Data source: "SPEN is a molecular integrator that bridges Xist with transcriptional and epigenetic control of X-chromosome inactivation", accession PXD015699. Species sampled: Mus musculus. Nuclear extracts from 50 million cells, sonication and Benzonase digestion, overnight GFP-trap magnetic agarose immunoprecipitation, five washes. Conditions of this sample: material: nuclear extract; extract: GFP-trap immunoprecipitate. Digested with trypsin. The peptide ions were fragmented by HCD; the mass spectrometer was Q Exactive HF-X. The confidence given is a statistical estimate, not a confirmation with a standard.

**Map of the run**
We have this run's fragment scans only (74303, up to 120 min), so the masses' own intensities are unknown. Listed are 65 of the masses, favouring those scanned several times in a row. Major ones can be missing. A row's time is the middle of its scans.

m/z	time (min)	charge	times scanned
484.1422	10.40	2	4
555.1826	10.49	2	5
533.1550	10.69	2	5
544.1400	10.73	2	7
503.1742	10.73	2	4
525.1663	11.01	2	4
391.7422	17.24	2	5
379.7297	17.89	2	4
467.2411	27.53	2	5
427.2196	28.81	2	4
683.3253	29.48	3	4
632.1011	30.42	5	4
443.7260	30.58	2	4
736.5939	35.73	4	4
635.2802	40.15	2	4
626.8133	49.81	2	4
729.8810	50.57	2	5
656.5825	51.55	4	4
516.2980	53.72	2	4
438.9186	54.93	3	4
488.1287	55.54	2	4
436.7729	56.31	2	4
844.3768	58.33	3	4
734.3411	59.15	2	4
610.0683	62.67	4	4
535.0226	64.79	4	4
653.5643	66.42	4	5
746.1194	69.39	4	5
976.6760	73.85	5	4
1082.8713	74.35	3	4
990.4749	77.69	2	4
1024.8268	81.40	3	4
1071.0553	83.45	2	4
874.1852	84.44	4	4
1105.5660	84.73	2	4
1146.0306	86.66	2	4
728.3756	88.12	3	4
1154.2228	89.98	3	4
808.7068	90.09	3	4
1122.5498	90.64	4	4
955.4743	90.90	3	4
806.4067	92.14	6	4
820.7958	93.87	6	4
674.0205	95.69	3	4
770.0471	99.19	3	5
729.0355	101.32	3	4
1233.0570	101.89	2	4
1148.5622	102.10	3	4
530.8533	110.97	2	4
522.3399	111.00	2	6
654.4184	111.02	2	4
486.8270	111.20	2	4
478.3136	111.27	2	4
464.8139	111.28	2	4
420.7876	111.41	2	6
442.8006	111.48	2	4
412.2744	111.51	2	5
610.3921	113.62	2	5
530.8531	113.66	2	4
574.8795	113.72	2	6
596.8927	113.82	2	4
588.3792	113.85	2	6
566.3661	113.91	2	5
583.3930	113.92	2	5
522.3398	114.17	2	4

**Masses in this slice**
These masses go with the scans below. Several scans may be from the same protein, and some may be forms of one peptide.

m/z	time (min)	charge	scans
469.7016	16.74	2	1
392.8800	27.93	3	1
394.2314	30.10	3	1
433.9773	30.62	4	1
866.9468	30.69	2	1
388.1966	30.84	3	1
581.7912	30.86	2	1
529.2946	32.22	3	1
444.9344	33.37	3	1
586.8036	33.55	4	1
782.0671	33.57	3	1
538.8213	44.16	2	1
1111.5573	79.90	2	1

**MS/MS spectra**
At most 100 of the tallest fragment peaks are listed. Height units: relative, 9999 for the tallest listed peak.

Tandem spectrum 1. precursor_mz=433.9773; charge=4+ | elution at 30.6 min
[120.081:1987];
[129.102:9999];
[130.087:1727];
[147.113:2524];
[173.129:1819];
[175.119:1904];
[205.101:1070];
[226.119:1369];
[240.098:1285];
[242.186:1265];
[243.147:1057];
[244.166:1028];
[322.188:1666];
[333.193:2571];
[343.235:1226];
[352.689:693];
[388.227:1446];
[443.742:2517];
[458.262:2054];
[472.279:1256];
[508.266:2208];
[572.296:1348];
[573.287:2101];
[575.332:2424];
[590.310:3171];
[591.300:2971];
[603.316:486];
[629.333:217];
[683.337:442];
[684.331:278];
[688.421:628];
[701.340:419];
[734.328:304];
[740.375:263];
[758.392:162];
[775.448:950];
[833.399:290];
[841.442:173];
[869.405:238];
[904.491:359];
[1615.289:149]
Interpretation: KITDDQQESLNKWK
Certainty: confident
Other candidates: none found
Source protein: Lupus La protein homolog (Ssb, P32067)
Peaks accounted for:
| m/z | ion |
|---|---|
| 129.102 | y1-H2O |
| 333.193 | y2 |
| 147.113 | y1 |
| 443.742 | y7-H2O++ |
| 575.332 | y4 |
| 508.266 | y8-NH3++ |
| 573.287 | b5 |
| 458.262 | b4 |
| 130.087 | y1-NH3 |
| 388.227 | y6++ |
| 572.296 | y9-NH3++ |
| 242.186 | b2 |
| 343.235 | b3 |
| 243.147 | internal NK |
| 775.448 | y6 |
| 688.421 | y5 |
| 683.337 | b6-H2O |
| 904.491 | y7 |

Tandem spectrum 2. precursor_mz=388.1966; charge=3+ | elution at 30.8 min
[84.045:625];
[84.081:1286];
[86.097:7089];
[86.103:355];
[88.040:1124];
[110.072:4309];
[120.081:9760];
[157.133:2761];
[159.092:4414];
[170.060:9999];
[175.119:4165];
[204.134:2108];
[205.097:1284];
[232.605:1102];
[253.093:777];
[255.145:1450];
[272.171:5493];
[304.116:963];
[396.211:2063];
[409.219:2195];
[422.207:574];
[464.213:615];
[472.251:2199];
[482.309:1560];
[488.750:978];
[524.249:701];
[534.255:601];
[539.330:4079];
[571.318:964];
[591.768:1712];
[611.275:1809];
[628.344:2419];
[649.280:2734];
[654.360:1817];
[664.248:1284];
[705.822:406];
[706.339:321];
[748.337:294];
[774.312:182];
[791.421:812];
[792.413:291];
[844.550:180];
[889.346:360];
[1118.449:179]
Interpretation: WGQHDGPLPR
Certainty: confident
Other candidates: none found
Source protein: PAN2-PAN3 deadenylation complex subunit Pan3 (Pan3, Q640Q5)
Peaks accounted for:
| m/z | ion |
|---|---|
| 86.097 | immonium L/I |
| 272.171 | y2 |
| 159.092 | immonium W |
| 110.072 | immonium H |
| 175.119 | y1 |
| 539.330 | y5 |
| 396.211 | y7++ |
| 654.360 | y6 |
| 482.309 | y4 |
| 255.145 | y2-NH3 |
| 664.248 | b6-NH3 |
| 88.040 | immonium D |
| 488.750 | y9++ |
| 304.116 | b5-NH3++ |
| 791.421 | y7 |
| 253.093 | internal HD |
| 84.045 | immonium Q-NH3 |
Probably co-isolated: AALDDRYHSDFSR (4+, m/z 388.93): y3 409.219, y4 524.249, y5 611.275, y6 748.337

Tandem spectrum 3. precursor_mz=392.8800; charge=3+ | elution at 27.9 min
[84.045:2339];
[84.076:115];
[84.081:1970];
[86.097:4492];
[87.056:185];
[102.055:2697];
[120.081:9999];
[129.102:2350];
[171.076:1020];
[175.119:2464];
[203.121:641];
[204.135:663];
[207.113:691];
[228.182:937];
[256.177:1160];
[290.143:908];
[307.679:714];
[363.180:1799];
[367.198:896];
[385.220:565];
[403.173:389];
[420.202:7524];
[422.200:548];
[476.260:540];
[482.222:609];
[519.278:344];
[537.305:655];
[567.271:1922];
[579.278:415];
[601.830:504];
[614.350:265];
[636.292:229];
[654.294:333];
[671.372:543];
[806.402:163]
Interpretation: IKELGGPDYGK
Certainty: confident
Other candidates: none found
Source protein: Pre-mRNA-splicing factor ISY1 homolog (Isy1, Q69ZQ2)
Peaks accounted for:
| m/z | ion |
|---|---|
| 86.097 | immonium L/I |
| 102.055 | immonium E |
| 129.102 | y1-H2O |
| 84.045 | immonium E-H2O |
| 84.081 | immonium K-NH3 |
| 290.143 | y5++ |
| 367.198 | y3 |
| 204.135 | y2 |
| 482.222 | y4 |
| 579.278 | y5 |
| 636.292 | y6 |
| 806.402 | y8 |

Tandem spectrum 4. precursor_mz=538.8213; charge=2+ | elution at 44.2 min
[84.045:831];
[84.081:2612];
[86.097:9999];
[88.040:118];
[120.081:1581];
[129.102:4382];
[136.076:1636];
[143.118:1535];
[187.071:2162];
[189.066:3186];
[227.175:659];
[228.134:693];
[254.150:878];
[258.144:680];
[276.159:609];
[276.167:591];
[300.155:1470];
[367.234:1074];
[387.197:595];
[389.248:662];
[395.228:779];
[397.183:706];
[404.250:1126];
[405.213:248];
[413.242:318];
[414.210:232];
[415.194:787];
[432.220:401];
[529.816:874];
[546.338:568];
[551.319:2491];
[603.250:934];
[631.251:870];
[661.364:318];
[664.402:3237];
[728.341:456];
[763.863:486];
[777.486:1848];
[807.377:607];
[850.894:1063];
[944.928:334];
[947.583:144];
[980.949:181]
Interpretation: EGIILFKEK
Certainty: confident
Other candidates: none found
Source protein: Lupus La protein homolog (Ssb, P32067)
Peaks accounted for:
| m/z | ion |
|---|---|
| 86.097 | immonium L/I |
| 129.102 | y1-H2O |
| 664.402 | y5 |
| 84.081 | immonium K-NH3 |
| 551.319 | y4 |
| 187.071 | b2 |
| 777.486 | y6 |
| 120.081 | immonium F |
| 300.155 | b3 |
| 404.250 | y3 |
| 529.816 | parent-H2O++ |
| 84.045 | immonium E-H2O |
| 395.228 | b4-H2O |
| 258.144 | y2-H2O |
| 389.248 | y6++ |
| 227.175 | internal II |
| 413.242 | b4 |
| 405.213 | internal FKE |

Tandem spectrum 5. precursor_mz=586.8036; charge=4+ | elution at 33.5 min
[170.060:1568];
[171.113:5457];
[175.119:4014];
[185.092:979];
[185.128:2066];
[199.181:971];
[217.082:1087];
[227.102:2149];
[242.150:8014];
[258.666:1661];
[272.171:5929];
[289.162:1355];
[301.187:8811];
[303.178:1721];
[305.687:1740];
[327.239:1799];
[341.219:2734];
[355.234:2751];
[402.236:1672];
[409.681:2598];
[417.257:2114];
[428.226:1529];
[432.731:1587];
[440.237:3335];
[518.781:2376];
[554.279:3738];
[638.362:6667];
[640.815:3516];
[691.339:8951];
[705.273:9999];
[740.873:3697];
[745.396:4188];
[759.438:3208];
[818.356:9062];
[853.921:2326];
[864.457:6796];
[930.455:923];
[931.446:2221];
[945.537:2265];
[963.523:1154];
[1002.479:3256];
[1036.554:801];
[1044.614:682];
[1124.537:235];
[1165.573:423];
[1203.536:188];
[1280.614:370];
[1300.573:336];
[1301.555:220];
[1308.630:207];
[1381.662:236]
Interpretation: SPSRPLPEVTDEYKNDVKNR
Certainty: confident
Other candidates: none found
Source protein: Lupus La protein homolog (Ssb, P32067)
Peaks accounted for:
| m/z | ion |
|---|---|
| 691.339 | y11++ |
| 864.457 | b8 |
| 638.362 | b6 |
| 745.396 | y6 |
| 175.119 | y1 |
| 740.873 | y12++ |
| 640.815 | y10++ |
| 518.781 | y8++ |
| 853.921 | y14++ |
| 417.257 | y3 |
| 258.666 | y4++ |
| 432.731 | b8++ |
| 428.226 | b4 |
| 289.162 | y2 |
| 963.523 | b9 |
| 185.092 | b2 |
| 1036.554 | y8 |
| 1280.614 | y10 |
| 1381.662 | y11 |

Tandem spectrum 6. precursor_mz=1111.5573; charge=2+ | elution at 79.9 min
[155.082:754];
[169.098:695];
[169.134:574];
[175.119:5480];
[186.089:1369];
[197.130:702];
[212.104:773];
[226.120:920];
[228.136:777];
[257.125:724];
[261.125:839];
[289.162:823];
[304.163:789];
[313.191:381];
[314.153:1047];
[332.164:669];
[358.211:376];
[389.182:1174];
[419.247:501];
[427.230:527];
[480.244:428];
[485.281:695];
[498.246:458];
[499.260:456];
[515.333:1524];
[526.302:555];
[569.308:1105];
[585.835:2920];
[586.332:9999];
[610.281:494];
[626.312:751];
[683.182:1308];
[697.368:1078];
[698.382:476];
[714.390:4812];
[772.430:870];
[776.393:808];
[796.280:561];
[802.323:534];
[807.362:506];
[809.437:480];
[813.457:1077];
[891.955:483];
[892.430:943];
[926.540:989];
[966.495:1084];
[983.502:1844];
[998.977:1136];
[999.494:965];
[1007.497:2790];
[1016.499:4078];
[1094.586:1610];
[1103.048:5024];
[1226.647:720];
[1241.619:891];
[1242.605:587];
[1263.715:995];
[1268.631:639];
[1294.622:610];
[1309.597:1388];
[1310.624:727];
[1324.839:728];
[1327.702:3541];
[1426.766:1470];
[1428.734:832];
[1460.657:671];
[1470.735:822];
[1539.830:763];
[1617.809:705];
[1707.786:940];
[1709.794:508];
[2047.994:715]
Interpretation: ANAPSFFMADELRQELINR
Certainty: probable
Other candidates: none found
Source protein: PAN2-PAN3 deadenylation complex subunit Pan3 (Pan3, Q640Q5)
Peaks accounted for:
| m/z | ion |
|---|---|
| 175.119 | y1 |
| 1103.048 | parent-NH3++ |
| 585.835 | y9++ |
| 983.502 | y16++ |
| 515.333 | y4 |
| 186.089 | b2 |
| 314.153 | internal PSF-H2O |
| 1707.786 | b15 |
| 772.430 | y6 |
| 289.162 | y2 |
| 1470.735 | y12-NH3 |
| 257.125 | b3 |
| 2047.994 | b18 |
| 1617.809 | y13-NH3 |
| 332.164 | internal PSF |

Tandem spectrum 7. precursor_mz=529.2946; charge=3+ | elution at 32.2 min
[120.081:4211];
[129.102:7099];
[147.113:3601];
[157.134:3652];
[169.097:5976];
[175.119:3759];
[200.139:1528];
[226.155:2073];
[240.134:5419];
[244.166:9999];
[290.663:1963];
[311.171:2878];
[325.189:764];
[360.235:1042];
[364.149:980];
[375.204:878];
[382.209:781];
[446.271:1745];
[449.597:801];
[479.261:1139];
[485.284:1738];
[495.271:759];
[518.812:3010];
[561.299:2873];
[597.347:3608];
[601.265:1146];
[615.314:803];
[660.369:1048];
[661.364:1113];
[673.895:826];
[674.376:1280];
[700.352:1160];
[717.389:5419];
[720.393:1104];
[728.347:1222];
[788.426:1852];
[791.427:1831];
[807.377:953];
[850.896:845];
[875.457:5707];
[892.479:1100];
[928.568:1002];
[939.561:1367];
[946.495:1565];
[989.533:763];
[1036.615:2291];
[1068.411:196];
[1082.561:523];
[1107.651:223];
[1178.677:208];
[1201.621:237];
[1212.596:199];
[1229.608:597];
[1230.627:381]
Interpretation: RKTPNPTASEFIPK
Certainty: confident
Other candidates: none found
Source protein: a variant or close relative of PAN2-PAN3 deadenylation complex subunit Pan3 (Pan3, Q640Q5)
Peaks accounted for:
| m/z | ion |
|---|---|
| 244.166 | y2 |
| 129.102 | y1-H2O |
| 875.457 | y8-NH3 |
| 120.081 | immonium F |
| 597.347 | b5 |
| 147.113 | y1 |
| 226.155 | y2-H2O |
| 290.663 | b5-NH3++ |
| 791.427 | y7 |
| 720.393 | y6 |
| 892.479 | y8 |
| 364.149 | internal SEF |
| 615.314 | b11++ |
| 989.533 | y9 |
| 495.271 | y9++ |
| 1082.561 | b10 |
| 1212.596 | b11-NH3 |

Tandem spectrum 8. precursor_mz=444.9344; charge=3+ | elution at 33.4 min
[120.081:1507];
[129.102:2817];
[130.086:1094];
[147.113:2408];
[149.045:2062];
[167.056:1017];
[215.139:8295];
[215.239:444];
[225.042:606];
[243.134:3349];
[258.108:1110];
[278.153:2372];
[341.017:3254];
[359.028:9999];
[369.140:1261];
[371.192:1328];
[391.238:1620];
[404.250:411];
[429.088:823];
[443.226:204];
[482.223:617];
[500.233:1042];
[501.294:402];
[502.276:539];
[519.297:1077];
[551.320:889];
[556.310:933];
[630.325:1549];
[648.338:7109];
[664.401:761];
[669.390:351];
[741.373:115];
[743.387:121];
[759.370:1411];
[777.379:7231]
Against scan 4, this peptide measures about 256.15 Da heavier. The peaks in common include that scan's y3, y4 and y5. Shifted by that mass: scan 4's b2 to 443.226 (b5 here), b3 to 556.310 (b6 here), b4 to 669.390 (b7 here).
Interpretation: GAKEGIILFKEK
Certainty: probable
Other candidates: none found
Source protein: Lupus La protein homolog (Ssb, P32067)
Peaks accounted for:
| m/z | ion |
|---|---|
| 129.102 | y1-H2O |
| 147.113 | y1 |
| 120.081 | b3-H2O++ |
| 130.086 | y1-NH3 |
| 556.310 | b6 |
| 551.320 | y4 |
| 664.401 | y5 |
| 404.250 | y3 |
| 669.390 | b7 |
| 443.226 | b5 |

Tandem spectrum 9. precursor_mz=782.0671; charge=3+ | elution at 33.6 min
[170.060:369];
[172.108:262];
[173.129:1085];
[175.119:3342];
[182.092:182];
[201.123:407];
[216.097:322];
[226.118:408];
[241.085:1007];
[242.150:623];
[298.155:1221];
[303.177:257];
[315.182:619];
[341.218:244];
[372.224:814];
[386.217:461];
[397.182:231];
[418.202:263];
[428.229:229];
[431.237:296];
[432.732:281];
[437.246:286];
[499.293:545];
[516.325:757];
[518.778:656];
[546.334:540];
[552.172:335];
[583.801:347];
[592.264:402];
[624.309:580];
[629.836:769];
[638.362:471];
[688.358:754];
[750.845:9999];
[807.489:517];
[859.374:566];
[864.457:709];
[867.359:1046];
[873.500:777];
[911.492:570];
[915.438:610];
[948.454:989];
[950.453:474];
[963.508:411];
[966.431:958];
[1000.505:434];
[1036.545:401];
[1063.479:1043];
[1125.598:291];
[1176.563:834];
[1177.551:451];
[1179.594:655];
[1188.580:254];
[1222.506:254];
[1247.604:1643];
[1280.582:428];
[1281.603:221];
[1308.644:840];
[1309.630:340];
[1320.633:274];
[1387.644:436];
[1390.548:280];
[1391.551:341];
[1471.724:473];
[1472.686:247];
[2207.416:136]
Same neutral mass as scan 5, in a different charge state and at about the same time. Recurring here: scan 5's b4, b6, b8, b8++, b9, y1, y8 and y8++.
Interpretation: SPSRPLPEVTDEYKNDVKNR
Certainty: probable
Other candidates: none found
Source protein: Lupus La protein homolog (Ssb, P32067)
Peaks accounted for:
| m/z | ion |
|---|---|
| 175.119 | y1 |
| 1308.644 | b12 |
| 873.500 | y7 |
| 516.325 | y4 |
| 864.457 | b8 |
| 518.778 | y8++ |
| 1179.594 | b11 |
| 499.293 | y4-NH3 |
| 1471.724 | b13 |
| 638.362 | b6 |
| 963.508 | b9 |
| 1036.545 | y8 |
| 437.246 | y7++ |
| 432.732 | b8++ |
| 428.229 | b4 |

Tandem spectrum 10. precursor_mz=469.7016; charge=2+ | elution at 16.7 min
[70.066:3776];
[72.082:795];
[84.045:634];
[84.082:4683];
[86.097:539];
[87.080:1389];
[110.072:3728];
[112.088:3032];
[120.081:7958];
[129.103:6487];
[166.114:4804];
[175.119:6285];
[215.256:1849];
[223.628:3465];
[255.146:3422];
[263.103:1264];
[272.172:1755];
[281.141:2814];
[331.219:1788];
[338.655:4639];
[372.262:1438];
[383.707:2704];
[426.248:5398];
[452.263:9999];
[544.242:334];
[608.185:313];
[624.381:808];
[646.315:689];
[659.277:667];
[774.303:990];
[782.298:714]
Interpretation: FDDDDRR
Certainty: likely
Other candidates: none found
Source protein: Lupus La protein homolog (Ssb, P32067), if the peptide is right
Peaks accounted for:
| m/z | ion |
|---|---|
| 120.081 | immonium F |
| 175.119 | y1 |
| 338.655 | y5++ |
| 112.088 | immonium R-NH3 |
| 281.141 | y4++ |
| 331.219 | y2 |
| 263.103 | b2 |
| 774.303 | y6-NH3 |
| 659.277 | y5-NH3 |
| 544.242 | y4-NH3 |
| 608.185 | b5 |

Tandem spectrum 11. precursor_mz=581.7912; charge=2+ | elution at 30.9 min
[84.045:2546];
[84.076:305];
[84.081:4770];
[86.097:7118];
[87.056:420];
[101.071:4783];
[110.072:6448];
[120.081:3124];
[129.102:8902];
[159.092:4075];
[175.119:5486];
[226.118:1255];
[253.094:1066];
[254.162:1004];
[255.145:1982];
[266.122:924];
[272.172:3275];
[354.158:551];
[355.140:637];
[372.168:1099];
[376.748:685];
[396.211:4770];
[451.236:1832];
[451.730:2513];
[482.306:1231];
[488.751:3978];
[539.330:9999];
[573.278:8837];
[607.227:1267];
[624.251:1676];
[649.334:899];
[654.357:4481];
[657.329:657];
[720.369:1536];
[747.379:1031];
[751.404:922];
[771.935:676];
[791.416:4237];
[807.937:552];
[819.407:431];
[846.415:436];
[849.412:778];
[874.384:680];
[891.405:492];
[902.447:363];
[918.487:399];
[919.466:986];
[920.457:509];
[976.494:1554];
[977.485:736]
Same neutral mass as scan 2, at another charge and at about the same time. Shared peaks include that scan's y1, y2, y4, y5, y6, y7, y7++ and y9++.
Interpretation: WGQHDGPLPR
Certainty: confident
Other candidates: none found
Source protein: PAN2-PAN3 deadenylation complex subunit Pan3 (Pan3, Q640Q5)
Peaks accounted for:
| m/z | ion |
|---|---|
| 539.330 | y5 |
| 573.278 | parent-NH3++ |
| 86.097 | immonium L/I |
| 110.072 | immonium H |
| 175.119 | y1 |
| 101.071 | immonium Q |
| 396.211 | y7++ |
| 654.357 | y6 |
| 791.416 | y7 |
| 159.092 | immonium W |
| 488.751 | y9++ |
| 272.172 | y2 |
| 84.045 | immonium Q-NH3 |
| 451.730 | y8-NH3++ |
| 255.145 | y2-NH3 |
| 451.236 | y8-H2O++ |
| 624.251 | b5 |
| 976.494 | y9 |
| 607.227 | b5-NH3 |
| 482.306 | y4 |
| 372.168 | b3 |
| 253.094 | internal HD |
| 254.162 | y2-H2O |
| 919.466 | y8 |
| 266.122 | internal QH |
| 874.384 | b8-NH3 |
| 355.140 | b3-NH3 |
| 354.158 | b3-H2O |
| 891.405 | b8 |
| 902.447 | y8-NH3 |

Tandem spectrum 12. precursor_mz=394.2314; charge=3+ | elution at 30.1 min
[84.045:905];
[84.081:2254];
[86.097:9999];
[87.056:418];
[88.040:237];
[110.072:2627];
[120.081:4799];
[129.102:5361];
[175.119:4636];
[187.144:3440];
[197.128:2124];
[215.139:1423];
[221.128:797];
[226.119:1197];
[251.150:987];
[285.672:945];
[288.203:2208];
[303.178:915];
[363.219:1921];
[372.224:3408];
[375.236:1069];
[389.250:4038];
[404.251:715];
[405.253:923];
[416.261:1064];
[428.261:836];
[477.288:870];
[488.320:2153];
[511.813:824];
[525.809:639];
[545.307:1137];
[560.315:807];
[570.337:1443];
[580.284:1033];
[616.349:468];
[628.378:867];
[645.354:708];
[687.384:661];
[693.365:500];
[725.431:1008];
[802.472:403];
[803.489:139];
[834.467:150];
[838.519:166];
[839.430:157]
Interpretation: IQHSNIVTLR
Certainty: confident
Other candidates: none found
Source protein: PAN2-PAN3 deadenylation complex subunit Pan3 (Pan3, Q640Q5)
Peaks accounted for:
| m/z | ion |
|---|---|
| 86.097 | immonium L/I |
| 175.119 | y1 |
| 389.250 | y3 |
| 187.144 | internal TL-CO |
| 372.224 | y3-NH3 |
| 110.072 | immonium H |
| 288.203 | y2 |
| 488.320 | y4 |
| 197.128 | internal TL-H2O |
| 215.139 | internal TL |
| 580.284 | b5 |
| 84.045 | immonium Q-NH3 |
| 693.365 | b6 |
| 87.056 | immonium N |
| 802.472 | y7 |

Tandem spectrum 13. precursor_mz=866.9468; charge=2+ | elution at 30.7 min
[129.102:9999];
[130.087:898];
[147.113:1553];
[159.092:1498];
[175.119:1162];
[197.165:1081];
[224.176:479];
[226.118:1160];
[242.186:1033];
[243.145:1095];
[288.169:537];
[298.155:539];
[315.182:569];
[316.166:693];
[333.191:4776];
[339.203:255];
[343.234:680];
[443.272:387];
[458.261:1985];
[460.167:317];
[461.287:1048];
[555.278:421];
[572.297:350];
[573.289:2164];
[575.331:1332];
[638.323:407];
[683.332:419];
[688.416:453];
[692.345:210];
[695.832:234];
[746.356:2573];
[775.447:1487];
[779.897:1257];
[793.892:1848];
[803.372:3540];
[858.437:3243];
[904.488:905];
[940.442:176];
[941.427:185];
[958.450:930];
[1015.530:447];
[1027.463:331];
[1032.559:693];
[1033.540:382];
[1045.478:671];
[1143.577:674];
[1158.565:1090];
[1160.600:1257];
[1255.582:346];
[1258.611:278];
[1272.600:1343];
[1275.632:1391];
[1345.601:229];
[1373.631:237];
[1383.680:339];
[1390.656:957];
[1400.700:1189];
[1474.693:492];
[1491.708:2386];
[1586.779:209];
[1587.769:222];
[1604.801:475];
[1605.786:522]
The same neutral mass as scan 1, at another charge and at about the same time. Shared peaks include that scan's b4, b5, y1, y2, y4, y5, y6 and y7.
Interpretation: KITDDQQESLNKWK
Certainty: confident
Other candidates: none found
Source protein: Lupus La protein homolog (Ssb, P32067)
Peaks accounted for:
| m/z | ion |
|---|---|
| 129.102 | y1-H2O |
| 333.191 | y2 |
| 858.437 | parent-NH3++ |
| 746.356 | y12++ |
| 1491.708 | y12 |
| 573.289 | b5 |
| 458.261 | b4 |
| 793.892 | b13++ |
| 147.113 | y1 |
| 159.092 | immonium W |
| 775.447 | y6 |
| 1275.632 | y10 |
| 1272.600 | b11 |
| 575.331 | y4 |
| 1160.600 | y9 |
| 1400.700 | b12 |
| 243.145 | internal NK |
| 1158.565 | b10 |
| 461.287 | y3 |
| 242.186 | b2 |
| 1390.656 | y11 |
| 958.450 | b8 |
| 904.488 | y7 |
| 130.087 | y1-NH3 |
| 316.166 | y2-NH3 |
| 343.234 | b3 |
| 1143.577 | y9-NH3 |
| 1045.478 | b9 |
| 315.182 | y2-H2O |
| 1474.693 | y12-NH3 |
| 224.176 | b2-H2O |
| 1604.801 | y13 |
| 688.416 | y5 |
| 1015.530 | y8-NH3 |
| 555.278 | b5-H2O |
| 683.332 | b6-H2O |
| 638.323 | y10++ |
| 572.297 | y9-NH3++ |
| 1255.582 | b11-NH3 |
| 1383.680 | b12-NH3 |
| 1027.463 | b9-H2O |
| 460.167 | internal TDDQ |
| 1258.611 | y10-NH3 |
| 1373.631 | y11-NH3 |
| 695.832 | y11++ |
| 1587.769 | y13-NH3 |
| 692.345 | b12-NH3++ |
| 1586.779 | b13 |
| 941.427 | b8-NH3 |
| 940.442 | b8-H2O |

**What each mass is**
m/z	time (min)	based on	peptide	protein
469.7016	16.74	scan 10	FDDDDRR (uncertain)	Ssb, if the peptide is right
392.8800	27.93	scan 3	IKELGGPDYGK	Isy1
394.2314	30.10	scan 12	IQHSNIVTLR	Pan3
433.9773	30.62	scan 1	KITDDQQESLNKWK	Ssb
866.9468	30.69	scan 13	KITDDQQESLNKWK	Ssb
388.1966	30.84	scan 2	WGQHDGPLPR	Pan3
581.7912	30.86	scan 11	WGQHDGPLPR	Pan3
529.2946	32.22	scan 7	RKTPNPTASEFIPK	a variant or close relative of Pan3
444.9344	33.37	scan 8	GAKEGIILFKEK	Ssb
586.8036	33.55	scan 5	SPSRPLPEVTDEYKNDVKNR	Ssb
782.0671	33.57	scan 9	SPSRPLPEVTDEYKNDVKNR	Ssb
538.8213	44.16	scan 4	EGIILFKEK	Ssb
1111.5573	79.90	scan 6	ANAPSFFMADELRQELINR	Pan3

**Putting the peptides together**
- Scans 1, 4, 5, 8, 9 and 13: 4 peptides of Lupus La protein homolog (Ssb, P32067). These scans cover residues 92-111, 266-277 and 316-329 of its 415 residues. Scan 10 may belong here too.
- Scans 2, 6, 7, 11 and 12: 4 peptides of PAN2-PAN3 deadenylation complex subunit Pan3 (Pan3, Q640Q5) or of its close relatives.